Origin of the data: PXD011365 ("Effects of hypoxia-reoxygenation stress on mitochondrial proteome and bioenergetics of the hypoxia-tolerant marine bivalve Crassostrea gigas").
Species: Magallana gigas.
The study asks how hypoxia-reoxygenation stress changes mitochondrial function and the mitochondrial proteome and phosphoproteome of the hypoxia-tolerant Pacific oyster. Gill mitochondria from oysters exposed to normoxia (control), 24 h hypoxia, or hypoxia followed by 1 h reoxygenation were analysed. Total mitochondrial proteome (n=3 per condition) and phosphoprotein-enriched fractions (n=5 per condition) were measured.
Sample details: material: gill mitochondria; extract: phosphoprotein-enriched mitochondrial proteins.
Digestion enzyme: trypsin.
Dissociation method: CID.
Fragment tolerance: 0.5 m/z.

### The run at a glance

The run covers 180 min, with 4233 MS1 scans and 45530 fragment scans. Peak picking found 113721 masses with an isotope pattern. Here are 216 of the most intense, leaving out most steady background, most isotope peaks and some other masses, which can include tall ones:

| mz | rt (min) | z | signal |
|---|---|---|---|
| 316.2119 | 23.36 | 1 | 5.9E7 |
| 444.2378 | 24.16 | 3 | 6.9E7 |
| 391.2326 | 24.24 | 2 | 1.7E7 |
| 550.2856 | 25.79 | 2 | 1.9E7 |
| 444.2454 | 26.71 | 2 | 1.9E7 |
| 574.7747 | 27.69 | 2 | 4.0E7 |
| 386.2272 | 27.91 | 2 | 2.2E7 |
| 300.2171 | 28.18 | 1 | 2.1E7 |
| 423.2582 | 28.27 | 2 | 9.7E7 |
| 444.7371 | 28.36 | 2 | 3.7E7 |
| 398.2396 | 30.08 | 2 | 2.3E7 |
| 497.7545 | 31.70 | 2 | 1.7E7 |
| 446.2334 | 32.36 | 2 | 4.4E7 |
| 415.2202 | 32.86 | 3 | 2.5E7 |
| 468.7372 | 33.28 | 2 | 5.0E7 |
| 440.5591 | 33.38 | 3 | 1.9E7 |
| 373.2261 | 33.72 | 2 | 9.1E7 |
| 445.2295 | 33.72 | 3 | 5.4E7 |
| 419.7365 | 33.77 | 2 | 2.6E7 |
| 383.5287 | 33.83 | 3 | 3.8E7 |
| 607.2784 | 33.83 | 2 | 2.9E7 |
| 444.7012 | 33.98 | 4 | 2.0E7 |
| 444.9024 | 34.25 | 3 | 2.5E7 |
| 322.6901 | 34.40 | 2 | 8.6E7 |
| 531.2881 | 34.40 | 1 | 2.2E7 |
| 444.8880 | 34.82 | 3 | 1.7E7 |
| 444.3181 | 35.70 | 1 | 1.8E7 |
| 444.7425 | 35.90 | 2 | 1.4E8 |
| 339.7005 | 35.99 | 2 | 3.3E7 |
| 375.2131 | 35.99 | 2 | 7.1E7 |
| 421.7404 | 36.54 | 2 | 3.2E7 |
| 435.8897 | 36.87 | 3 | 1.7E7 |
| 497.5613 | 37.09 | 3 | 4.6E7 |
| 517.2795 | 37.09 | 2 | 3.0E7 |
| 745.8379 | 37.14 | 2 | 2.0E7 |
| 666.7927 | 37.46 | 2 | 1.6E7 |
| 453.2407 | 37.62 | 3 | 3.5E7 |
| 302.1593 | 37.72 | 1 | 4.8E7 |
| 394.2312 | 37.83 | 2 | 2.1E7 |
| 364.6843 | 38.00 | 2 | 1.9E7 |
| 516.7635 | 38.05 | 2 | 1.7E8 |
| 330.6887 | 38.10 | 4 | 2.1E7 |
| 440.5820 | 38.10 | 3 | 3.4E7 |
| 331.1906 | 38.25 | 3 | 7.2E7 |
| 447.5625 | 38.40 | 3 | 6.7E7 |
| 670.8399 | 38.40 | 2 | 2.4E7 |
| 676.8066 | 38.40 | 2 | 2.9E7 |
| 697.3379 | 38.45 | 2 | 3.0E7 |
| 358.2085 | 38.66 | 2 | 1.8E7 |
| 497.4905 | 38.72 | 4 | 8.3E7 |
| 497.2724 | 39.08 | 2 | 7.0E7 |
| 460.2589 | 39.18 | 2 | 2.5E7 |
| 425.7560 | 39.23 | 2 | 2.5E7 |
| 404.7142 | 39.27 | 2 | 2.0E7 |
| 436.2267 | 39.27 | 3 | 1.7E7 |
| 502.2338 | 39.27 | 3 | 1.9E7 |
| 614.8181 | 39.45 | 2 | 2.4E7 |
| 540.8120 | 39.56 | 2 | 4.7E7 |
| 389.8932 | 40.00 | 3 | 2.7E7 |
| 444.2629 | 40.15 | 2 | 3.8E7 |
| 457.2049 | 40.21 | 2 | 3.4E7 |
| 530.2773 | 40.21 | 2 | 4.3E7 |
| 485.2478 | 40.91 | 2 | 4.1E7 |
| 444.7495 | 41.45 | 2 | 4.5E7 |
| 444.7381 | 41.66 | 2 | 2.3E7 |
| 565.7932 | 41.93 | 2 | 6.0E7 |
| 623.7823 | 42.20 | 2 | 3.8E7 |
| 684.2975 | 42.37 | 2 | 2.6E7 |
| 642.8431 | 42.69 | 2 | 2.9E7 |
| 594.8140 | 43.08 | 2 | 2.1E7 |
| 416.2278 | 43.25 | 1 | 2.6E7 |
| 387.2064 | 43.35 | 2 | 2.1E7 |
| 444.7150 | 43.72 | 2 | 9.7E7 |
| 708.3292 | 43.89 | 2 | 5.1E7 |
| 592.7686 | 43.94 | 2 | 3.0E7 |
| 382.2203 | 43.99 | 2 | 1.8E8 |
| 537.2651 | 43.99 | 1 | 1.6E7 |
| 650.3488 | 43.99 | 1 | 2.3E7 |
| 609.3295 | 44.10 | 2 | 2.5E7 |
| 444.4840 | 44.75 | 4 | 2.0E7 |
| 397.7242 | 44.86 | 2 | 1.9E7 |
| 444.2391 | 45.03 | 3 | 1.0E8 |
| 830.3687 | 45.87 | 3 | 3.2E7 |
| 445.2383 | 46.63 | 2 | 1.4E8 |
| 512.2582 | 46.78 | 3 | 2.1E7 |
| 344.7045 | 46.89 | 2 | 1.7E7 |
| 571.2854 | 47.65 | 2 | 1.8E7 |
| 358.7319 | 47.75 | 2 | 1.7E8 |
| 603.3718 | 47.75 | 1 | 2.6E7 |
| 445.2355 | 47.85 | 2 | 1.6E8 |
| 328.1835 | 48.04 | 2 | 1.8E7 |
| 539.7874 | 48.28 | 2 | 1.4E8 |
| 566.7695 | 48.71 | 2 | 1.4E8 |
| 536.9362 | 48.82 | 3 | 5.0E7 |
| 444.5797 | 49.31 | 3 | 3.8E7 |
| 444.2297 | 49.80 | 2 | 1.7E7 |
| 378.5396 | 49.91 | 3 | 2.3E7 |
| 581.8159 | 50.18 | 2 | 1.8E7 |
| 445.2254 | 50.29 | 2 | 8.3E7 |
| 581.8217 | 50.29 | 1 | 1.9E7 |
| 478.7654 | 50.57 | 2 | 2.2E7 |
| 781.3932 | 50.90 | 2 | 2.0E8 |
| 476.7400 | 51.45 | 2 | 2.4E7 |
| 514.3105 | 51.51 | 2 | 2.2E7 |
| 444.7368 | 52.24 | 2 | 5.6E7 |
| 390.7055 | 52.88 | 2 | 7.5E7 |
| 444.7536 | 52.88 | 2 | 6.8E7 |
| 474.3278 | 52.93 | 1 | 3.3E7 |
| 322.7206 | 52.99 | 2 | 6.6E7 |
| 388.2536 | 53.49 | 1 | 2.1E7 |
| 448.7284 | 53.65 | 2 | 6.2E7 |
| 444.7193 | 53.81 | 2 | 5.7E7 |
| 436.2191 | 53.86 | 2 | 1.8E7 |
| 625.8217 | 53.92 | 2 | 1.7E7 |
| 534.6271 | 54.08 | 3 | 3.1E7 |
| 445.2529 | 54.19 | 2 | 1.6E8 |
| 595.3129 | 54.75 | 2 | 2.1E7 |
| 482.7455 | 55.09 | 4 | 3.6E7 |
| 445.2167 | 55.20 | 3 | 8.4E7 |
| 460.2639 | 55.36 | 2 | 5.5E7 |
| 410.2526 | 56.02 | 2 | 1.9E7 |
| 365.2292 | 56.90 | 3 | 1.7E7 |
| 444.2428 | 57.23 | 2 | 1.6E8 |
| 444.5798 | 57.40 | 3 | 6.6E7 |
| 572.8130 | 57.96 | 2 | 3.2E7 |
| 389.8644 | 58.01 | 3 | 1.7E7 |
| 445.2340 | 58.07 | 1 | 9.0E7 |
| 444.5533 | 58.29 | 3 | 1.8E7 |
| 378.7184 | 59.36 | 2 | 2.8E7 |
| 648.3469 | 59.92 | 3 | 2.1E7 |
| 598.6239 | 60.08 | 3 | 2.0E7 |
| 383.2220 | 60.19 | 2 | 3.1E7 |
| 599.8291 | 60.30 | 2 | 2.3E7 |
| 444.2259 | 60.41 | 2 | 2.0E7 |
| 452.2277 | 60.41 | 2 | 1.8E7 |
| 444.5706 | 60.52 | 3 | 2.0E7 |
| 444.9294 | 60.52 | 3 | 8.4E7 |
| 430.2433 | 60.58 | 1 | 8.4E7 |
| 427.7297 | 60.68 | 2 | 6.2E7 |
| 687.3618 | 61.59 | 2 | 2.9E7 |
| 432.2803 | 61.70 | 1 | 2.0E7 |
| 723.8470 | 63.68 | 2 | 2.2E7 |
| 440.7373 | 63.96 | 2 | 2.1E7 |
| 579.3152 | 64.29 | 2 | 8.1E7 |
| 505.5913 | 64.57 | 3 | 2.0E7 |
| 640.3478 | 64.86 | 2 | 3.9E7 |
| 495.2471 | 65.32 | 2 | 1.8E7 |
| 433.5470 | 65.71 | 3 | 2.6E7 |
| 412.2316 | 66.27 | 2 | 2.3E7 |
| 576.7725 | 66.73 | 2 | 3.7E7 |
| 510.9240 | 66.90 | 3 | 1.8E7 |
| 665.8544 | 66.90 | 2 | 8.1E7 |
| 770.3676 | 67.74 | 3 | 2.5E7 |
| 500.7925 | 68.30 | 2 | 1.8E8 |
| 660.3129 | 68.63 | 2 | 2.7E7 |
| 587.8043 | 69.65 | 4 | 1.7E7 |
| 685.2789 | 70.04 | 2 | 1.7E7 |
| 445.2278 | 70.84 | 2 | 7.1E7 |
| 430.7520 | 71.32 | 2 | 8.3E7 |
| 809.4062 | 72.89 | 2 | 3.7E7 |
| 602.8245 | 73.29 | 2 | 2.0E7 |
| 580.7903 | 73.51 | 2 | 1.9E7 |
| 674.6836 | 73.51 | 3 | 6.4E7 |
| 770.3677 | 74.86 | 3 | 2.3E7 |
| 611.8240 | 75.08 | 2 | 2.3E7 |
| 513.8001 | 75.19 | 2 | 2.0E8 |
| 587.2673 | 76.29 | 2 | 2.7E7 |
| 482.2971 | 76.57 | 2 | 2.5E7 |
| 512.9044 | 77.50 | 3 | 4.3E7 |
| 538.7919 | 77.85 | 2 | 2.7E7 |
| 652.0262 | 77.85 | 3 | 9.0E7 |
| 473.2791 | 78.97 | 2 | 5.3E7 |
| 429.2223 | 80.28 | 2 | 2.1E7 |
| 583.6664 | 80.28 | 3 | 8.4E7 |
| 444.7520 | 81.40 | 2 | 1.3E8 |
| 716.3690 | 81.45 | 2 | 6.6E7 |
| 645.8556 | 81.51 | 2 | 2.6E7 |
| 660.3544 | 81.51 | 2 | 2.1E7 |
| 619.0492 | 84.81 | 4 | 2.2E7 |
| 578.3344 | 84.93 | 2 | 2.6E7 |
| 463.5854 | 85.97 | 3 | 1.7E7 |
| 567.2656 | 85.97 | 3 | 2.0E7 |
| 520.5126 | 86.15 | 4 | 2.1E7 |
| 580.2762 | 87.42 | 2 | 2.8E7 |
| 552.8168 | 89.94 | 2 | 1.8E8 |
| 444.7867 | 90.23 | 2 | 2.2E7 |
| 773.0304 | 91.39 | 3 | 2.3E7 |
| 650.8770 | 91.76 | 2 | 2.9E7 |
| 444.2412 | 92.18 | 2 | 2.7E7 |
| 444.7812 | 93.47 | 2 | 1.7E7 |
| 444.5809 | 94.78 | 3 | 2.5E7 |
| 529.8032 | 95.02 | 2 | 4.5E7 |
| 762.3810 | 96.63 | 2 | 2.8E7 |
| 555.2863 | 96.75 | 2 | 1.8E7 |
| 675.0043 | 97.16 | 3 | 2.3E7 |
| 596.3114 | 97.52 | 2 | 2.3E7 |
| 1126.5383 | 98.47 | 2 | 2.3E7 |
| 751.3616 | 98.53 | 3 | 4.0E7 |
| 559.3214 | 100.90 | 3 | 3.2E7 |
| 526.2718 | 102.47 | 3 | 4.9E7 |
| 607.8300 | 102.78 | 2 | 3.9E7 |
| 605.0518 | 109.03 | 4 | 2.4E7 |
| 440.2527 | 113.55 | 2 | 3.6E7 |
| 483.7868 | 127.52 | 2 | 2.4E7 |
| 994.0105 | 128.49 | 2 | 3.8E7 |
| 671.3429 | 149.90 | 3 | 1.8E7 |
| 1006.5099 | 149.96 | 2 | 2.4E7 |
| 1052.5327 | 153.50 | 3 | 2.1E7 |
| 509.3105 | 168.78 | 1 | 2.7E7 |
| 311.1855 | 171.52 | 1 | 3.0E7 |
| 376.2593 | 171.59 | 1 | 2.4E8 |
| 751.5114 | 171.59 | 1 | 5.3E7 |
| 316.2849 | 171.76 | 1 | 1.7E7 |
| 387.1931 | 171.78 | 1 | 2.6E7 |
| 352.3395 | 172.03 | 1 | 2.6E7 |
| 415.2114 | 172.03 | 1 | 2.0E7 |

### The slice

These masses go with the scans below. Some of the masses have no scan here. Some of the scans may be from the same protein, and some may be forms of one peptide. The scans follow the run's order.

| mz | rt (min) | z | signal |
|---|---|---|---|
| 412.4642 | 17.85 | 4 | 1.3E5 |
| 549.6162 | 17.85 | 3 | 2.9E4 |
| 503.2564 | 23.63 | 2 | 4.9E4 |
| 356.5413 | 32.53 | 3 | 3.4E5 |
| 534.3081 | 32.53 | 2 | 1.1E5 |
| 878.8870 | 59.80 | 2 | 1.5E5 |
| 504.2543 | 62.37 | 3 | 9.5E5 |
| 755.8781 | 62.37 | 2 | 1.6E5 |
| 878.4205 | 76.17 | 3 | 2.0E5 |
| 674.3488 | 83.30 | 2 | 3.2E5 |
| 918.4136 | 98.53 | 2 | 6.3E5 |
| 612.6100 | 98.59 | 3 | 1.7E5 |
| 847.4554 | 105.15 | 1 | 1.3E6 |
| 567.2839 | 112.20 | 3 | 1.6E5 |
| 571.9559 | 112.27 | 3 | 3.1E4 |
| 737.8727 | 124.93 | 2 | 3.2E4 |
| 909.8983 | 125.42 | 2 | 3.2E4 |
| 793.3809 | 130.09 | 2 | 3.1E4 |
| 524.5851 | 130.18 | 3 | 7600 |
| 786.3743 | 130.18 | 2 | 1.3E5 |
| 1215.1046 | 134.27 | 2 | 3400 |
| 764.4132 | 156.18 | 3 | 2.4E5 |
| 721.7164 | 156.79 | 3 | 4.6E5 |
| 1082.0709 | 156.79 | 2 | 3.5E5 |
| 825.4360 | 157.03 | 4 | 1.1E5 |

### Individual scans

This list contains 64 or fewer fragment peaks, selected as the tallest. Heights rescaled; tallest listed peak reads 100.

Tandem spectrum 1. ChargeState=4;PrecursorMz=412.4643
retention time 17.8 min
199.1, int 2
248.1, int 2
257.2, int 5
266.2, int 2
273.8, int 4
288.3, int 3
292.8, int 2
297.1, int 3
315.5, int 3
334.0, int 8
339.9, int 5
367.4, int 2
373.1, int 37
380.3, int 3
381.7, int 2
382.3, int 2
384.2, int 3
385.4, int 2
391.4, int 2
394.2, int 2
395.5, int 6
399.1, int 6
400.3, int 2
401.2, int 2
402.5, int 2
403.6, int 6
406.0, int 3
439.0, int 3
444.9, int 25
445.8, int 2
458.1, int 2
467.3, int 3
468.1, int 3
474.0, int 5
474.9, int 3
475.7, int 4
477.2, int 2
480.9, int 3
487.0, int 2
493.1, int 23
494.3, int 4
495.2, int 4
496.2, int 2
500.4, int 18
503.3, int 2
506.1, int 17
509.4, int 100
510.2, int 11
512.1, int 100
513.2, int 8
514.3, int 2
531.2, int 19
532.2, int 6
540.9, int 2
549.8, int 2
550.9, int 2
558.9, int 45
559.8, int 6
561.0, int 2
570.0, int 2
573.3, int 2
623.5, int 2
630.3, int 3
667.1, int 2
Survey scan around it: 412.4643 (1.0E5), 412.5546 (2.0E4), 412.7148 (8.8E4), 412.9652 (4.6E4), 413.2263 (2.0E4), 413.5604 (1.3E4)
ID: IGGSSEVEVNEKKDR
Assignment confidence: 99%
Source protein: Heat shock protein 60 (A0A8W8MC43, Magallana gigas)
Ions assigned:
373.1,y9+++
444.9,y7++
493.1,y13+++
500.4,y8-H2O++
506.1,y14-H2O+++
509.4,y8++
512.1,y14+++
531.2,b6
532.2,b6 iso1
558.9,y9++
630.3,b7

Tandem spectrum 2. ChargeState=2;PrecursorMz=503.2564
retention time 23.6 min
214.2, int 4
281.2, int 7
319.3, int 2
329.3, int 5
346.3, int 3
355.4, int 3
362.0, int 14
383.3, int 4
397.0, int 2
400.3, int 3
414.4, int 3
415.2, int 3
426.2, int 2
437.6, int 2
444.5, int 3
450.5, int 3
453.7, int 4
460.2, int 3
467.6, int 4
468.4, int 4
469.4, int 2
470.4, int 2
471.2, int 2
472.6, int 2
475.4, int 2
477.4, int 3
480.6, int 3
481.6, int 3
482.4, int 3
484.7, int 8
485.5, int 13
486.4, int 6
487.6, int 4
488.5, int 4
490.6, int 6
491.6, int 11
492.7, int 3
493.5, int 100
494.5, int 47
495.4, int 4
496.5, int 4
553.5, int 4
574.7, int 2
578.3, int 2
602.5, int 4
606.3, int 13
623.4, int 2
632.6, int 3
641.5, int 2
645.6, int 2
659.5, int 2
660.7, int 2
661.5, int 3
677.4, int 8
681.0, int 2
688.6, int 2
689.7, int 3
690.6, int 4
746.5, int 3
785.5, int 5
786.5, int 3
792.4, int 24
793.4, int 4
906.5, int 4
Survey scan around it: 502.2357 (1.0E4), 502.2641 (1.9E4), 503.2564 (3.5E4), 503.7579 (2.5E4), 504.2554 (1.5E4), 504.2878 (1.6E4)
ID: VNDALC(+71.04)ATK
Assignment confidence: 75%
Source protein: Heat shock protein 60 (A0A8W8MC43, Magallana gigas), if the peptide is right
Ions assigned:
214.2,b2
319.3,y3
329.3,b3
400.3,b4
606.3,y5
677.4,y6
792.4,y7
793.4,y7 iso1
906.5,y8

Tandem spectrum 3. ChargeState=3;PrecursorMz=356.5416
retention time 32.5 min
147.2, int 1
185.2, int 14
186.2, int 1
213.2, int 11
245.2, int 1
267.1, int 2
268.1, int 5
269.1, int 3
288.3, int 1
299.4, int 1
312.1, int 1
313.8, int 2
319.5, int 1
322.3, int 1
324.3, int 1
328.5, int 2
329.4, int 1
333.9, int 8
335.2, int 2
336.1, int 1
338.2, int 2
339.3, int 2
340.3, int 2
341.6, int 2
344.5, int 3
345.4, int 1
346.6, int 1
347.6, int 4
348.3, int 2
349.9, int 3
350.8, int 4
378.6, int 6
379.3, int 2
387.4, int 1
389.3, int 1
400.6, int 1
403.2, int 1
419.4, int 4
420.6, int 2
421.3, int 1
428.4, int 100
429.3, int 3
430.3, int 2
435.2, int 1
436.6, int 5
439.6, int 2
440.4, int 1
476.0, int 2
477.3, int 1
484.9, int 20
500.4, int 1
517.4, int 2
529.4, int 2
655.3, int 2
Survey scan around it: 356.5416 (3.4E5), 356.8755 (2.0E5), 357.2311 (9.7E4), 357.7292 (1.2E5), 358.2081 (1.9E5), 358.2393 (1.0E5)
ID: VLVTIEHEK
Assignment confidence: 99%
Source protein: Large ribosomal subunit protein uL14m (A0A8W8I8D5, Magallana gigas)
Ions assigned:
185.2,a2
213.2,b2
350.8,precursor-H2O+++
378.6,y6++
428.4,y7++
484.9,y8++

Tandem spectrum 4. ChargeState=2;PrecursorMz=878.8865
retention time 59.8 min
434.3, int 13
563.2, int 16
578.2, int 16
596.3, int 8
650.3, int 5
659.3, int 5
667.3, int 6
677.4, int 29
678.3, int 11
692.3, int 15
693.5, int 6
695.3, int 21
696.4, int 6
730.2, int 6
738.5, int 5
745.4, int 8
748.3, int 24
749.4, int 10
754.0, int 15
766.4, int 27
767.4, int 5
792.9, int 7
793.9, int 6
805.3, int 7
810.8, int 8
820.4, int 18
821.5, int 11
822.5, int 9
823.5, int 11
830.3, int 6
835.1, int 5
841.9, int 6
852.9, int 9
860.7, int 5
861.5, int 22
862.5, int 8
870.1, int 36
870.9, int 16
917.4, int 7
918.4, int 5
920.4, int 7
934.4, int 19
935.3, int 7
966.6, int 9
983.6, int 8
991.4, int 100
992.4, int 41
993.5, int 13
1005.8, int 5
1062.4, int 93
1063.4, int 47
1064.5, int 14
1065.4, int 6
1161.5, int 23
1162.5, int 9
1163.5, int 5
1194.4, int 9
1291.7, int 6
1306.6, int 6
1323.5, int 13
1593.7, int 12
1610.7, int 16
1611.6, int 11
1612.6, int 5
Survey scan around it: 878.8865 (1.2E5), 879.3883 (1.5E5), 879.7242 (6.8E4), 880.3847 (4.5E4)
ID: SYTDEVAGNQEEC(+71.04)IK
Assignment confidence: 70%
Source protein: Proteasome subunit alpha type (A0A8W8JYP9, Magallana gigas), if the peptide is right
Ions assigned:
434.3,y3
563.2,y4
578.2,b5-H2O
596.3,b5
667.3,a6
677.4,b6-H2O
678.3,b6-H2O iso1
692.3,y5
693.5,y5 iso1
695.3,b6
696.4,b6 iso1
748.3,b7-H2O
749.4,b7-H2O iso1
754.0,y13++
766.4,b7
767.4,b7 iso1
805.3,b8-H2O
820.4,y6
821.5,y6 iso1
823.5,b8
870.1,precursor-H2O++
917.4,y7-NH3
918.4,y7-NH3 iso1
920.4,b9-NH3
934.4,y7
935.3,y7 iso1
991.4,y8
992.4,y8 iso1
1062.4,y9
1063.4,y9 iso1
1161.5,y10
1162.5,y10 iso1
1194.4,b11
1306.6,b12-NH3
1323.5,b12
1593.7,b14-NH3
1610.7,b14
1611.6,b14 iso1

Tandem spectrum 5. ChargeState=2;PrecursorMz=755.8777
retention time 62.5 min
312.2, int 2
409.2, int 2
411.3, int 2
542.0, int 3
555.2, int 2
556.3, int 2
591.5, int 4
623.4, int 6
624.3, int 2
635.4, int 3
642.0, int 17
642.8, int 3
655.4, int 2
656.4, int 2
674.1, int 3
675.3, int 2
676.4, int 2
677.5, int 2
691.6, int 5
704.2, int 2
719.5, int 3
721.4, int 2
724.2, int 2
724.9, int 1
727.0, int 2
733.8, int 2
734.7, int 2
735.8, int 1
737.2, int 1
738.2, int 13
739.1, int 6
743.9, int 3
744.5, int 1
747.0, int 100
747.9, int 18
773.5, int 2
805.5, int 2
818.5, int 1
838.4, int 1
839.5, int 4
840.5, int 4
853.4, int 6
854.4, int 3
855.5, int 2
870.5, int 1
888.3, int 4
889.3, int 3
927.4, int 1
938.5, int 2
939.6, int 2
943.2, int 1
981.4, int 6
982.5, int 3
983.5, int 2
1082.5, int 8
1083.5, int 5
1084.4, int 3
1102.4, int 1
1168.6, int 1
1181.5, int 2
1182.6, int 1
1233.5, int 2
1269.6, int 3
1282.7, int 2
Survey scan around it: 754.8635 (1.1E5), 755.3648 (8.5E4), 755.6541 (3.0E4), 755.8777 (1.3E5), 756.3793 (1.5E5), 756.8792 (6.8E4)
ID: EVTVTKDDTLMMK
Assignment confidence: 99%
Source protein: Heat shock protein 60 (A0A8W8MC43, Magallana gigas)
Ions assigned:
409.2,y3
542.0,y9++
591.5,y10++
623.4,y5
624.3,y5 iso1
642.0,y11++
691.6,y12++
721.4,y6-NH3
738.2,y6
739.1,y6 iso1
747.0,precursor-H2O++
853.4,y7
854.4,y7 iso1
888.3,b8
889.3,b8 iso1
981.4,y8
982.5,y8 iso1
1082.5,y9
1083.5,y9 iso1
1233.5,b11

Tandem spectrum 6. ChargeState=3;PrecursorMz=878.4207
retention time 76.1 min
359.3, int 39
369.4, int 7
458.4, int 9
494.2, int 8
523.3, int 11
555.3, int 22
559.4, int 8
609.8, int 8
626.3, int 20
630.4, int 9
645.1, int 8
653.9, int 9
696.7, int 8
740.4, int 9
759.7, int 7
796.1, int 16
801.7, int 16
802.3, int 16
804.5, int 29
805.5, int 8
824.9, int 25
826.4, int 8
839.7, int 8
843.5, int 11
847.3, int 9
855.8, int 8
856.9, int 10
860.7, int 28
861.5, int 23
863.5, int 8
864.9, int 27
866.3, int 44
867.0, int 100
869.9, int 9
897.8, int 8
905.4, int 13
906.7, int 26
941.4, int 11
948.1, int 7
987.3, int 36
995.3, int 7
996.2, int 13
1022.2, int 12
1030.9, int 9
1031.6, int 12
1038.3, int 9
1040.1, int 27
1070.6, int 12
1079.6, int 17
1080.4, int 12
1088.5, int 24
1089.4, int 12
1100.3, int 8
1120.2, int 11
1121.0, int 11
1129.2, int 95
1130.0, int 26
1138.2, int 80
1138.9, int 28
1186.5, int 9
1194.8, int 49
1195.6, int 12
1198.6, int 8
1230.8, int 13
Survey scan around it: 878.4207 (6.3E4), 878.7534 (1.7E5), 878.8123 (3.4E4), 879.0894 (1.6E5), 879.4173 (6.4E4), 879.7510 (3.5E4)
ID: LVQDVANNTNEEAGDGTTC(+71.04)ATVLAR
Assignment confidence: 90%
Source protein: Heat shock protein 60 (A0A8W8MC43, Magallana gigas)
Ions assigned:
359.3,y3
458.4,y4
555.3,b5
559.4,y5
626.3,b6
630.4,y6
653.9,y13++
740.4,b7
804.5,y7
805.5,y7 iso1
826.4,a8
839.7,y16++
855.8,b17-H2O++
864.9,b17++
905.4,y8
1040.1,y20++
1079.6,b21-H2O++
1088.5,b21++
1129.2,b22-H2O++
1138.2,b22++
1194.8,b23++
1198.6,b11

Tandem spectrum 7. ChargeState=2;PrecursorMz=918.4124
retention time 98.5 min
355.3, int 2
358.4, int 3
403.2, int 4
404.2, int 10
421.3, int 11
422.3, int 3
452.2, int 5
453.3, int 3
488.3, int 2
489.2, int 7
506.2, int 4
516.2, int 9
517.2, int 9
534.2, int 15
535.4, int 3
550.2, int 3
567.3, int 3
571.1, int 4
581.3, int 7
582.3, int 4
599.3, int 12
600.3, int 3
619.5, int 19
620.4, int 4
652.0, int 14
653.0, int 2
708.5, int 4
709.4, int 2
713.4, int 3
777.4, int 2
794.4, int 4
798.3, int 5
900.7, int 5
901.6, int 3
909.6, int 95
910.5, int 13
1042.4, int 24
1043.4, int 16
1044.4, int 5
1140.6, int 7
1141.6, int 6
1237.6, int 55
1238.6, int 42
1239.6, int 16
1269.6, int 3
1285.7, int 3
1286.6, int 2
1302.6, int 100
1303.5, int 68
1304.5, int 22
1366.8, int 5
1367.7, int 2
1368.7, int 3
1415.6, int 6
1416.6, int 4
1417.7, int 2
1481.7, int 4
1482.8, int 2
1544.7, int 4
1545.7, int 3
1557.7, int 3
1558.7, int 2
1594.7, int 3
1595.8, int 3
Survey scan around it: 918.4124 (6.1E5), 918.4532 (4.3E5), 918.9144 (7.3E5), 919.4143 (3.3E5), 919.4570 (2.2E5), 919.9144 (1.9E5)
ID: QYEIPYPTMYSSDNK
Assignment confidence: 99%
Source protein: Glutathione S-transferase 3, mitochondrial (A0A8W8KKF6, Magallana gigas)
Ions assigned:
403.2,b3-H2O
404.2,b3-NH3
421.3,b3
422.3,b3 iso1
506.2,a4
516.2,b4-H2O
534.2,b4
535.4,b4 iso1
550.2,y5
652.0,y11++
708.5,y12++
713.4,y6
777.4,b6-NH3
794.4,b6
909.6,precursor-H2O++
1042.4,y9
1043.4,y9 iso1
1269.6,b10-NH3
1286.6,b10
1302.6,y11
1303.5,y11 iso1
1415.6,y12
1416.6,y12 iso1
1544.7,y13
1545.7,y13 iso1
1557.7,b13-H2O

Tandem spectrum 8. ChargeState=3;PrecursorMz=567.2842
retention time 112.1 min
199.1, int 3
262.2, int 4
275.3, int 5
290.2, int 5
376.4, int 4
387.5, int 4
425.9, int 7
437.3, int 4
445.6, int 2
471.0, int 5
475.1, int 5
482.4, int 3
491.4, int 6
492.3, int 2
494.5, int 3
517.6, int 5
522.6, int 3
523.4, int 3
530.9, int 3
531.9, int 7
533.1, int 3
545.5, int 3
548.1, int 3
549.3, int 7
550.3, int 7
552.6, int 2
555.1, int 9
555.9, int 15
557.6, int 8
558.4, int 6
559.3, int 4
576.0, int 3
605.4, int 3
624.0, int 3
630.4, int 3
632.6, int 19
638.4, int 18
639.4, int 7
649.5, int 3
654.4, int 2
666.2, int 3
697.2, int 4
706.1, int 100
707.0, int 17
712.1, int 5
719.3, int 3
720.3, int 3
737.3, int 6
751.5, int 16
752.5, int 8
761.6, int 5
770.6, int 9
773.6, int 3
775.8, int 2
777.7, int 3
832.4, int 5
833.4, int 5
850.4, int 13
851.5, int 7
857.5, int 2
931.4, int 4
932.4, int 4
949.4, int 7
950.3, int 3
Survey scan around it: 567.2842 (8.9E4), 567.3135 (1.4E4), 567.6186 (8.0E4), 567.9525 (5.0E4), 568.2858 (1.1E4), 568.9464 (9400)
ID: C(+57.02)EFNDALVLFSEKK
Assignment confidence: 99%
Source protein: Heat shock protein 60 (A0A8W8MC43, Magallana gigas)
Ions assigned:
262.2,a2
275.3,y2
290.2,b2
437.3,b3
482.4,y8++
491.4,y4
492.3,y4 iso1
632.6,y11++
638.4,y5
639.4,y5 iso1
666.2,b5
706.1,y12++
719.3,b6-H2O
737.3,b6
751.5,y6
752.5,y6 iso1
770.6,y13++
850.4,b7
851.5,b7 iso1
949.4,b8
950.3,b8 iso1

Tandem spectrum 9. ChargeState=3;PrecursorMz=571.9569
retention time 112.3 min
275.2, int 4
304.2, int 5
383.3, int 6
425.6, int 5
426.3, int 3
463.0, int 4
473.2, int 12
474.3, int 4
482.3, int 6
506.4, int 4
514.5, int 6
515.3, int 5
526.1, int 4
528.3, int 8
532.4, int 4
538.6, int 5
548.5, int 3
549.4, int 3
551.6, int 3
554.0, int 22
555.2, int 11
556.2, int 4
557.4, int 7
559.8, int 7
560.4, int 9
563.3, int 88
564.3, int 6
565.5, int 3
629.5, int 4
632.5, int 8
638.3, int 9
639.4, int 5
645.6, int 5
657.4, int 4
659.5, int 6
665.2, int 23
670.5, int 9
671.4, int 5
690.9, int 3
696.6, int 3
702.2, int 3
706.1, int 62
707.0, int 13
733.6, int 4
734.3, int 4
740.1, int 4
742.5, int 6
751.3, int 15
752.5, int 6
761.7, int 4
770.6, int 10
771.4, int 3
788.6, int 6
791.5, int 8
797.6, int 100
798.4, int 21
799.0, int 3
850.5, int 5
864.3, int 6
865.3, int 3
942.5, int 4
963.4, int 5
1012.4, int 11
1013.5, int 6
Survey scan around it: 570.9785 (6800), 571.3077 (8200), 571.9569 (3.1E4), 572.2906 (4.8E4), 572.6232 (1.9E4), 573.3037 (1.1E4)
Relative to scan 8, this peptide measures about 14.02 Da heavier. The peaks in common include scan 8's y2, y5, y11++, y12++ and y13++. Moved by the same mass: that scan's b2 to 304.2, b7 to 864.3, b8 to 963.4.
ID: C(+71.04)EFNDALVLFSEKK
Assignment confidence: 90%
Source protein: Heat shock protein 60 (A0A8W8MC43, Magallana gigas)
Ions assigned:
275.2,y2
304.2,b2
632.5,y11++
638.3,y5
706.1,y12++
751.3,y6 or b6
770.6,y13++
850.5,y7
864.3,b7
865.3,b7 iso1
963.4,b8

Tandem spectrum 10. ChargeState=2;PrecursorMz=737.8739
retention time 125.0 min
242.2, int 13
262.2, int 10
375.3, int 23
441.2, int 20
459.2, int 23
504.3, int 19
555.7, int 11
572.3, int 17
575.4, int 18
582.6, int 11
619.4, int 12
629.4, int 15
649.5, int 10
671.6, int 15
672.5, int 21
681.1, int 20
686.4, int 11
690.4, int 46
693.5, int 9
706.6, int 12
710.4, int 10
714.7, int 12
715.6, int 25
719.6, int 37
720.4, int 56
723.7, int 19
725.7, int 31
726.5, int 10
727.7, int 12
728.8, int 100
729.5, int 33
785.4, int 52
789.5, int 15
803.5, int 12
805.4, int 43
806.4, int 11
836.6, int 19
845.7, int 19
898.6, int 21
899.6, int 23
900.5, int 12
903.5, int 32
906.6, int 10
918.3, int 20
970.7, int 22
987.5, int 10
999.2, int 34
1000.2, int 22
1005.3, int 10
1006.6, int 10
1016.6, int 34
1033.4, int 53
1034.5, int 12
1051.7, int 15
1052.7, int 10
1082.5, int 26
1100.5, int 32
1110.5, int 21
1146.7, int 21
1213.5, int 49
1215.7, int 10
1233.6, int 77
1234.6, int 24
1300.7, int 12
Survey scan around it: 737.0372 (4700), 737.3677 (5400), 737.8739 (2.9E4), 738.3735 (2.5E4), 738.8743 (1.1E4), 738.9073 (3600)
ID: (+42.01)-ADTELNVDSIISR
Assignment confidence: 99%
Source protein: Serine/threonine-protein phosphatase (CGI_10020764, K1QB83, Magallana gigas)
Ions assigned:
262.2,y2
375.3,y3
441.2,b4-H2O
459.2,b4
572.3,b5
575.4,y5
672.5,y12-H2O++ or y6-H2O
686.4,b6
690.4,y6
728.8,precursor-H2O++
785.4,b7
789.5,y7
903.5,y8
987.5,b9
1016.6,y9
1082.5,b10-H2O
1100.5,b10
1213.5,b11
1300.7,b12

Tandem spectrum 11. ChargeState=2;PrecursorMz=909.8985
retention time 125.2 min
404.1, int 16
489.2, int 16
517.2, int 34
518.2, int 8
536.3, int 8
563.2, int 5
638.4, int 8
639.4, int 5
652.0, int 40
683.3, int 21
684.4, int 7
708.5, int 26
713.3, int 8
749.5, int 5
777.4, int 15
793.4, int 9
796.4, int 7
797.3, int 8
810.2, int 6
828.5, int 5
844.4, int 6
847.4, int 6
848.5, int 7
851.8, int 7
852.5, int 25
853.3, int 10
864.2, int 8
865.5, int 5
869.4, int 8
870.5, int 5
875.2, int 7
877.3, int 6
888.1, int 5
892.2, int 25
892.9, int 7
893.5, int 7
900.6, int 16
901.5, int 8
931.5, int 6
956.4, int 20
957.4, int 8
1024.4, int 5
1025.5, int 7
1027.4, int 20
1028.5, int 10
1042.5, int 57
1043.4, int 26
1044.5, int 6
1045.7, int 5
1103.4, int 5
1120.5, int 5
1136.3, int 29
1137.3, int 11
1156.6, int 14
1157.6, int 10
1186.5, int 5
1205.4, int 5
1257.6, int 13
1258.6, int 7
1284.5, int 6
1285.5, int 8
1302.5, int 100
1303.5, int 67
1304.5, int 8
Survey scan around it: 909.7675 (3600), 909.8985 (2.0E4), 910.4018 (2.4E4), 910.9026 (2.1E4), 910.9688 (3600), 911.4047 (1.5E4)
Against scan 7, the neutral mass is about 17.03 Da lighter. Shared peaks include that scan's y6, y9, y11, y11++ and y12++. Moved by the same mass: scan 7's b3 to 404.1, b4 to 517.2, b6 to 777.4.
ID: (-17.03)-QYEIPYPTMYSSDNK
Assignment confidence: 90%
Source protein: Glutathione S-transferase 3, mitochondrial (A0A8W8KKF6, Magallana gigas)
Ions assigned:
404.1,b3
489.2,a4
517.2,b4
518.2,b4 iso1
652.0,y11++
708.5,y12++
713.3,y6
749.5,a6
777.4,b6
844.4,y7
1024.4,y9-H2O
1025.5,y9-NH3
1042.5,y9
1043.4,y9 iso1
1205.4,y10
1284.5,y11-H2O
1285.5,y11-NH3
1302.5,y11
1303.5,y11 iso1

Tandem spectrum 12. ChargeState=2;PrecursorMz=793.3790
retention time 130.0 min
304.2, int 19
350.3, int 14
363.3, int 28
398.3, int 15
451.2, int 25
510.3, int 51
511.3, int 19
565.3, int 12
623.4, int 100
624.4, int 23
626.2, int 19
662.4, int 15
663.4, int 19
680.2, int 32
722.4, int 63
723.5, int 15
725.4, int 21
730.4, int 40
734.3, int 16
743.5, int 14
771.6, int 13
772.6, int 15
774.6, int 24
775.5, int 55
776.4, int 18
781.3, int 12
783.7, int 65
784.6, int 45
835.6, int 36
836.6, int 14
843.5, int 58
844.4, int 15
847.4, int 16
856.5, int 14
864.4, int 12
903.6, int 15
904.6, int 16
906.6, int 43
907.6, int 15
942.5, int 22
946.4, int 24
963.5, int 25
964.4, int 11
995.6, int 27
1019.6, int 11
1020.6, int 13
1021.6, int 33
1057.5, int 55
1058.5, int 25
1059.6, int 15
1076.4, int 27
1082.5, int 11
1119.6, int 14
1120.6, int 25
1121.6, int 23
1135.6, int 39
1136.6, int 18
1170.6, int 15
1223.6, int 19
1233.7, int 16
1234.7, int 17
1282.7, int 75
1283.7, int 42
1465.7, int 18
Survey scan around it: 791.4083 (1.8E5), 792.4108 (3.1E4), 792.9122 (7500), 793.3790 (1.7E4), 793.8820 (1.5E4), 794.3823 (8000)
Relative to scan 9, the neutral mass is about 128.11 Da lighter. The peaks in common include that scan's b2, b7 and b8. Moved by the same mass: that scan's y5 to 510.3 (y4 here), y7 to 722.4 (y6 here).
ID: C(+71.04)EFNDALVLFSEK
Assignment confidence: 75%
Source protein: Heat shock protein 60 (A0A8W8MC43, Magallana gigas), if the peptide is right
Ions assigned:
304.2,b2
363.3,y3
451.2,b3
510.3,y4
511.3,y4 iso1
565.3,b4
623.4,y5
624.4,y5 iso1
663.4,b5-NH3
680.2,b5
722.4,y6
723.5,y6 iso1
734.3,b6-NH3
835.6,y7
836.6,y7 iso1
847.4,b7-NH3
864.4,b7
906.6,y8
907.6,y8 iso1
946.4,b8-NH3
963.5,b8
964.4,b8 iso1
1021.6,y9
1076.4,b9
1135.6,y10
1136.6,y10 iso1
1223.6,b10
1282.7,y11
1283.7,y11 iso1

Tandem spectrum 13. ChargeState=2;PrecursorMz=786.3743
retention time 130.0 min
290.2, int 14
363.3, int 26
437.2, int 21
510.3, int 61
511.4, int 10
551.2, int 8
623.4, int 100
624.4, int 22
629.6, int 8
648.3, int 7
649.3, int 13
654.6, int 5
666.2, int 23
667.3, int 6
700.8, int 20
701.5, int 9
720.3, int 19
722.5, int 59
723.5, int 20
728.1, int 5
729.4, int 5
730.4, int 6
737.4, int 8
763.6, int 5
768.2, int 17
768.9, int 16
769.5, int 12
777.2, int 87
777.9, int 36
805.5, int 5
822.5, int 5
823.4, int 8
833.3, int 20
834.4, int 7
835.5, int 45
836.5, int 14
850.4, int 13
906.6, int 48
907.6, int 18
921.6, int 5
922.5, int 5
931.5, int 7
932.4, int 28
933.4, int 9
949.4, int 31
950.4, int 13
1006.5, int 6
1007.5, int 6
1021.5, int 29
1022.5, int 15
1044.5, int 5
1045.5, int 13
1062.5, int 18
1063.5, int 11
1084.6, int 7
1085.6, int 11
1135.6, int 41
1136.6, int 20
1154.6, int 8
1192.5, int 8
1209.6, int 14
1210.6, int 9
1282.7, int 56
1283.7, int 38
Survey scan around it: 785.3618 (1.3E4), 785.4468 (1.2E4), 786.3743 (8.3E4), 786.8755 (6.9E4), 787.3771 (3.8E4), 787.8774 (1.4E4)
Relative to scan 8, the neutral mass is about 128.10 Da lighter. Recurring here: that scan's b2, b3, b5, b6, b7 and b8. Shifted by that mass: that scan's y4 to 363.3 (y3 here), y5 to 510.3 (y4 here), y6 to 623.4 (y5 here).
ID: C(+57.02)EFNDALVLFSEK
Assignment confidence: 99%
Source protein: Heat shock protein 60 (A0A8W8MC43, Magallana gigas)
Ions assigned:
290.2,b2
363.3,y3
437.2,b3
510.3,y4
511.4,y4 iso1
551.2,b4
623.4,y5
624.4,y5 iso1
648.3,b5-H2O
649.3,b5-NH3
666.2,b5
667.3,b5 iso1
720.3,b6-NH3
722.5,y6
723.5,y6 iso1
737.4,b6
777.2,precursor-H2O++
833.3,b7-NH3
834.4,b7-NH3 iso1
835.5,y7
836.5,y7 iso1
850.4,b7
906.6,y8
907.6,y8 iso1
931.5,b8-H2O
932.4,b8-NH3
933.4,b8-NH3 iso1
949.4,b8
950.4,b8 iso1
1021.5,y9
1022.5,y9 iso1
1044.5,b9-H2O
1045.5,b9-NH3
1062.5,b9
1063.5,b9 iso1
1135.6,y10
1136.6,y10 iso1
1192.5,b10-NH3
1209.6,b10
1210.6,b10 iso1
1282.7,y11
1283.7,y11 iso1

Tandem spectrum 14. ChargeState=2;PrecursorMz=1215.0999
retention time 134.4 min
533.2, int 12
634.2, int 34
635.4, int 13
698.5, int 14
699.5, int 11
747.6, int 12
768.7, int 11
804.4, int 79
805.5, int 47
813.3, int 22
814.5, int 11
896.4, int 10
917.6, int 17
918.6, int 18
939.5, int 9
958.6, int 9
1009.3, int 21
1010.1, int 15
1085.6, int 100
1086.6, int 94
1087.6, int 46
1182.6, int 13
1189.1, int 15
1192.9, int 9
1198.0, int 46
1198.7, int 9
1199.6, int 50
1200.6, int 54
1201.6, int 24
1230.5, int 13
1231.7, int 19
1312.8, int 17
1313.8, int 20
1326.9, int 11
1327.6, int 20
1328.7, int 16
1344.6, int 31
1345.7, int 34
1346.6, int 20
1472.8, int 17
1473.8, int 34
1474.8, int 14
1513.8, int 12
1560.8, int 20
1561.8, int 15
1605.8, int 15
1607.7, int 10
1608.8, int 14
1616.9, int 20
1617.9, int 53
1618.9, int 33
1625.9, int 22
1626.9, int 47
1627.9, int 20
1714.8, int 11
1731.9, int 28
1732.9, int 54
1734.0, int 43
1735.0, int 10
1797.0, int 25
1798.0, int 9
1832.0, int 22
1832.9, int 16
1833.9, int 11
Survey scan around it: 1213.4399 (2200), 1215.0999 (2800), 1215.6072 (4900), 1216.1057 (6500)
ID: IGEIWVDGSC(+57.02)INPALGLTEEQK
Assignment confidence: 99%
Source protein: Isobutyryl-CoA dehydrogenase, mitochondrial (CGI_10023025, K1QN07, Magallana gigas)
Ions assigned:
533.2,y4
634.2,y5
635.4,y5 iso1
698.5,b6
747.6,y6
804.4,y7
805.5,y7 iso1
813.3,b7
814.5,b7 iso1
917.6,y8
939.5,b9-H2O
1009.3,y18++
1085.6,y10
1182.6,y11-NH3
1199.6,y11
1230.5,b11
1312.8,y12
1327.6,b12-NH3
1328.7,b12-NH3 iso1
1344.6,b12
1472.8,y13
1607.7,b15-H2O
1608.8,b15-NH3
1616.9,y15
1625.9,b15
1714.8,y16-NH3
1731.9,y16

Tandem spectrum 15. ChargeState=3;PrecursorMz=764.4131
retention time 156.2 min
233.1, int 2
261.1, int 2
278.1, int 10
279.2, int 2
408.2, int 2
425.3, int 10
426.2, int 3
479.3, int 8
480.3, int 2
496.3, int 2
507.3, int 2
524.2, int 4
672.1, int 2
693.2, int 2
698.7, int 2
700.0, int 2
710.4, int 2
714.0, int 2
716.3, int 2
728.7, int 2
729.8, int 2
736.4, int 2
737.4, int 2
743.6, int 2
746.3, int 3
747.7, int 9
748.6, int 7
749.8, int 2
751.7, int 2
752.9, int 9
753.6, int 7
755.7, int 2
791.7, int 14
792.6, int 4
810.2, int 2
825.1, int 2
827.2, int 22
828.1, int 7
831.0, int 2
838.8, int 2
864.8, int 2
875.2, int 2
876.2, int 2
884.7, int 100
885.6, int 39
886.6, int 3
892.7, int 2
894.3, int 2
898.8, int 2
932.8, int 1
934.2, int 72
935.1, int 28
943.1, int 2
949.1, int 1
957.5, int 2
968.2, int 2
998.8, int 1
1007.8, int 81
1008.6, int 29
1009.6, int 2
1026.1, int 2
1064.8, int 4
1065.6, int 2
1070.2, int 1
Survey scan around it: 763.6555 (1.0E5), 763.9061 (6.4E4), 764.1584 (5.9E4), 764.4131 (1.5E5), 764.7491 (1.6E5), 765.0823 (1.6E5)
ID: YNFVDASPAVIQELLNEIKK
Assignment confidence: 90%
Source protein: UspA domain-containing protein (A0A8W8MRT0, Magallana gigas)
Ions assigned:
278.1,b2
425.3,b3
426.2,b3 iso1
507.3,b4-NH3
524.2,b4
747.7,y13++
791.7,y14++
827.2,y15++
884.7,y16++
934.2,y17++
1007.8,y18++

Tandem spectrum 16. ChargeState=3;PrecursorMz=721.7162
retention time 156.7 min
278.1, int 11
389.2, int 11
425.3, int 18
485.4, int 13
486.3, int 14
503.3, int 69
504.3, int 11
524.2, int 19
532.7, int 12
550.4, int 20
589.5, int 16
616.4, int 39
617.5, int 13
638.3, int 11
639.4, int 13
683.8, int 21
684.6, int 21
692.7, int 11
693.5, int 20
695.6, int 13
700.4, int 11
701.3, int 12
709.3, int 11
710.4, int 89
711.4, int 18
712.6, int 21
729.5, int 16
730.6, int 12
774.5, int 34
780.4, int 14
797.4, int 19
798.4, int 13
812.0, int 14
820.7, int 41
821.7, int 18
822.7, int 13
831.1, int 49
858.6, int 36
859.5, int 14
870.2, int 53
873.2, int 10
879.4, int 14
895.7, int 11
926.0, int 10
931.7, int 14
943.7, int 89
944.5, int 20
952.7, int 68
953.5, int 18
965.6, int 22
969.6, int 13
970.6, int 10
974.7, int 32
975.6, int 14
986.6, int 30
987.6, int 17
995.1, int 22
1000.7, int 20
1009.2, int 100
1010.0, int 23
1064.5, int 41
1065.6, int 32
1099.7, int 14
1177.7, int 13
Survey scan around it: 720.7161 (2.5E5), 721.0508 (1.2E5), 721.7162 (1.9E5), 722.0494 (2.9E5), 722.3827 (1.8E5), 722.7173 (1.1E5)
Compared with scan 15, this peptide measures about 128.09 Da lighter. Recurring here: that scan's b2, b3 and b4. Moved by the same mass, divided by the ion's charge: that scan's y16++ to 820.7 (y15++ here), y17++ to 870.2 (y16++ here), y18++ to 943.7 (y17++ here).
ID: YNFVDASPAVIQELLNEIK
Assignment confidence: 99%
Source protein: UspA domain-containing protein (A0A8W8MRT0, Magallana gigas)
Ions assigned:
278.1,b2
389.2,y3
425.3,b3
485.4,y4-H2O
486.3,y4-NH3
503.3,y4
504.3,y4 iso1
524.2,b4
550.4,y9++
589.5,b11++
616.4,y5
617.5,y5 iso1
639.4,b5
710.4,b6
711.4,b6 iso1
729.5,y6
774.5,b14++
797.4,b7
820.7,y15++
831.1,b15++
858.6,y7
859.5,y7 iso1
870.2,y16++
943.7,y17++
952.7,b17++
965.6,b9
969.6,y8-NH3
986.6,y8
987.6,y8 iso1
1000.7,y18++
1009.2,b18++
1064.5,b10
1065.6,b10 iso1
1099.7,y9
1177.7,b11

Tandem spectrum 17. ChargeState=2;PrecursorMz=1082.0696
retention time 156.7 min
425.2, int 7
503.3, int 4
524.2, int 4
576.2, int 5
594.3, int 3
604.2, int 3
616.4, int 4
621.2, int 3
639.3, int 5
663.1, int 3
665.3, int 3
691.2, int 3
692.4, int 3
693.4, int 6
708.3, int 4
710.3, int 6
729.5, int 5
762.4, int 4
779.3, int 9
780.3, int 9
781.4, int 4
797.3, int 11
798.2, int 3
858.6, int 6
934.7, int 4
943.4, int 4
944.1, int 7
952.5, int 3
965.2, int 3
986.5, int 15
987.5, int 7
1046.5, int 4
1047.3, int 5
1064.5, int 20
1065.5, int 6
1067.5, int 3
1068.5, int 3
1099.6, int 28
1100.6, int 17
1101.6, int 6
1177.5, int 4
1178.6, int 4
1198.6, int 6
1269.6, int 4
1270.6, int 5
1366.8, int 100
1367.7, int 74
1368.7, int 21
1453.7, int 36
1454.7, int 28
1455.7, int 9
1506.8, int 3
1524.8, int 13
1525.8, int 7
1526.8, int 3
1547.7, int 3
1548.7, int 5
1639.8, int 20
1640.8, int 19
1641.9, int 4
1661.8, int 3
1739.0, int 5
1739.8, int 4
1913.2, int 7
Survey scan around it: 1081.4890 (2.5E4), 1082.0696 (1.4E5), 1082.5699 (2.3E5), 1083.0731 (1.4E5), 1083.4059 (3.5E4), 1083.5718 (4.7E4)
The same neutral mass as scan 16, at another charge and at about the same time. Recurring here: that scan's b10, b11, y4, y5, y6, y7, y8 and y9.
ID: YNFVDASPAVIQELLNEIK
Assignment confidence: 99%
Source protein: UspA domain-containing protein (A0A8W8MRT0, Magallana gigas)
Ions assigned:
425.2,b3
503.3,y4
524.2,b4
616.4,y5
621.2,b5-H2O
639.3,b5
710.3,b6
729.5,y6
779.3,b7-H2O
797.3,b7
798.2,b7 iso1
858.6,y7
986.5,y8
987.5,y8 iso1
1046.5,b10-H2O
1047.3,b10-NH3
1064.5,b10
1065.5,b10 iso1
1099.6,y9
1100.6,y9 iso1
1177.5,b11
1178.6,b11 iso1
1198.6,y10
1269.6,y11
1366.8,y12
1367.7,y12 iso1
1453.7,y13
1454.7,y13 iso1
1506.8,y14-H2O
1524.8,y14
1525.8,y14 iso1
1547.7,b14
1639.8,y15
1640.8,y15 iso1
1739.0,y16
1739.8,y16 iso1

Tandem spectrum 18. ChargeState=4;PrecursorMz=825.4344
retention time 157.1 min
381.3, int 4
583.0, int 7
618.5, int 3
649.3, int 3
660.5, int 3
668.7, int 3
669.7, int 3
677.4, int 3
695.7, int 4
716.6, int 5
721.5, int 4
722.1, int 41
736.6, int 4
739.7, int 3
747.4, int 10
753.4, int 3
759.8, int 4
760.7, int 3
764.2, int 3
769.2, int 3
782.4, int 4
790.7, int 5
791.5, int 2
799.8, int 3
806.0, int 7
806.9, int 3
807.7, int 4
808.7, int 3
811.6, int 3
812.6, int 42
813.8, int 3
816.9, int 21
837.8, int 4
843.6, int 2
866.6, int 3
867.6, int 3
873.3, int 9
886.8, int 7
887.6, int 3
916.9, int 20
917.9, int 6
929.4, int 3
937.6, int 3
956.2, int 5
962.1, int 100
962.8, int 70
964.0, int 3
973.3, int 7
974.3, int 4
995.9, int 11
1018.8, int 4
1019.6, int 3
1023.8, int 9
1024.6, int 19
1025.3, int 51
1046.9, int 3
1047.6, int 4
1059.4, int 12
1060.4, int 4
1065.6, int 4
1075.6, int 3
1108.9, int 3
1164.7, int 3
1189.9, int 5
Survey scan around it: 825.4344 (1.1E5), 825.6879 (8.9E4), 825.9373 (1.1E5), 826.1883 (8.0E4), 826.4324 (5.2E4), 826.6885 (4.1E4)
ID: QVSTPEEIAQVATISANGDKAIGDLIAEAMKK
Assignment confidence: 99%
Source protein: Heat shock protein 60 (A0A8W8MC43, Magallana gigas)
Ions assigned:
677.4,y6
873.3,y17++
916.9,y18++
962.1,y28+++
973.3,y19++
995.9,y29+++
1023.8,y20++
1024.6,y30+++
1059.4,y21++
1065.6,b10-H2O
1075.6,y10

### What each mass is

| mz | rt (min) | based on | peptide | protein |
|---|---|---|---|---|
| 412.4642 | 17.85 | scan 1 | IGGSSEVEVNEKKDR | Heat shock protein 60 (A0A8W8MC43) |
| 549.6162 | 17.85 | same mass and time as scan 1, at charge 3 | IGGSSEVEVNEKKDR | Heat shock protein 60 (A0A8W8MC43) |
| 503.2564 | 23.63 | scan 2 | VNDALC(+71.04)ATK (uncertain) | Heat shock protein 60 (A0A8W8MC43), if the peptide is right |
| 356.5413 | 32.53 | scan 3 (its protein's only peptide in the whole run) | VLVTIEHEK | Large ribosomal subunit protein uL14m (A0A8W8I8D5) (rests on one peptide) |
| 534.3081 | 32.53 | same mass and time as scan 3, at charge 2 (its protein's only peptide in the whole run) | VLVTIEHEK | Large ribosomal subunit protein uL14m (A0A8W8I8D5) (rests on one peptide) |
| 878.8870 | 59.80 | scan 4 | SYTDEVAGNQEEC(+71.04)IK (uncertain) | Proteasome subunit alpha type (A0A8W8JYP9), if the peptide is right |
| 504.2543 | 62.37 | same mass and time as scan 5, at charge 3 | EVTVTKDDTLMMK | Heat shock protein 60 (A0A8W8MC43) |
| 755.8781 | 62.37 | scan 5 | EVTVTKDDTLMMK | Heat shock protein 60 (A0A8W8MC43) |
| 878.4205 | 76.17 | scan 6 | LVQDVANNTNEEAGDGTTC(+71.04)ATVLAR | Heat shock protein 60 (A0A8W8MC43) |
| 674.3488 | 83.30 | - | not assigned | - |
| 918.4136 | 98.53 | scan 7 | QYEIPYPTMYSSDNK | Glutathione S-transferase 3, mitochondrial (A0A8W8KKF6) |
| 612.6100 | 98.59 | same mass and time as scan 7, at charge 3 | QYEIPYPTMYSSDNK | Glutathione S-transferase 3, mitochondrial (A0A8W8KKF6) |
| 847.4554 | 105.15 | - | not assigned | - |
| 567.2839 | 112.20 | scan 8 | C(+57.02)EFNDALVLFSEKK | Heat shock protein 60 (A0A8W8MC43) |
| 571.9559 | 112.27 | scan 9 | C(+71.04)EFNDALVLFSEKK | Heat shock protein 60 (A0A8W8MC43) |
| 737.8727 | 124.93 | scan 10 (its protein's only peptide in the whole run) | (+42.01)-ADTELNVDSIISR | Serine/threonine-protein phosphatase (K1QB83) (rests on one peptide) |
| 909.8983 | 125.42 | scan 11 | (-17.03)-QYEIPYPTMYSSDNK | Glutathione S-transferase 3, mitochondrial (A0A8W8KKF6) |
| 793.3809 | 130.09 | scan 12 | C(+71.04)EFNDALVLFSEK (uncertain) | Heat shock protein 60 (A0A8W8MC43), if the peptide is right |
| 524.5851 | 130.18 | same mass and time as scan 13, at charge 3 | C(+57.02)EFNDALVLFSEK | Heat shock protein 60 (A0A8W8MC43) |
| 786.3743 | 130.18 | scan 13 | C(+57.02)EFNDALVLFSEK | Heat shock protein 60 (A0A8W8MC43) |
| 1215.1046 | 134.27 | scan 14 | IGEIWVDGSC(+57.02)INPALGLTEEQK | Isobutyryl-CoA dehydrogenase, mitochondrial (K1QN07) |
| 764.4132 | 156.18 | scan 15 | YNFVDASPAVIQELLNEIKK | UspA domain-containing protein (A0A8W8MRT0) |
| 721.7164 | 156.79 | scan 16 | YNFVDASPAVIQELLNEIK | UspA domain-containing protein (A0A8W8MRT0) |
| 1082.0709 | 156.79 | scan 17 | YNFVDASPAVIQELLNEIK | UspA domain-containing protein (A0A8W8MRT0) |
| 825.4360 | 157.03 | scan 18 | QVSTPEEIAQVATISANGDKAIGDLIAEAMKK | Heat shock protein 60 (A0A8W8MC43) |

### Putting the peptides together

- Scans 1, 5, 6, 8, 9, 13 and 18: 6 peptides of Heat shock protein 60 (A0A8W8MC43, Magallana gigas). These scans cover residues 94-118, 158-189, 234-247, 344-356 and 403-417 of its 570 residues. Scans 2 and 12 may belong here too.
- Scans 15, 16 and 17: 2 peptides of UspA domain-containing protein (A0A8W8MRT0, Magallana gigas). These scans cover residues 45-64 of its 145 residues.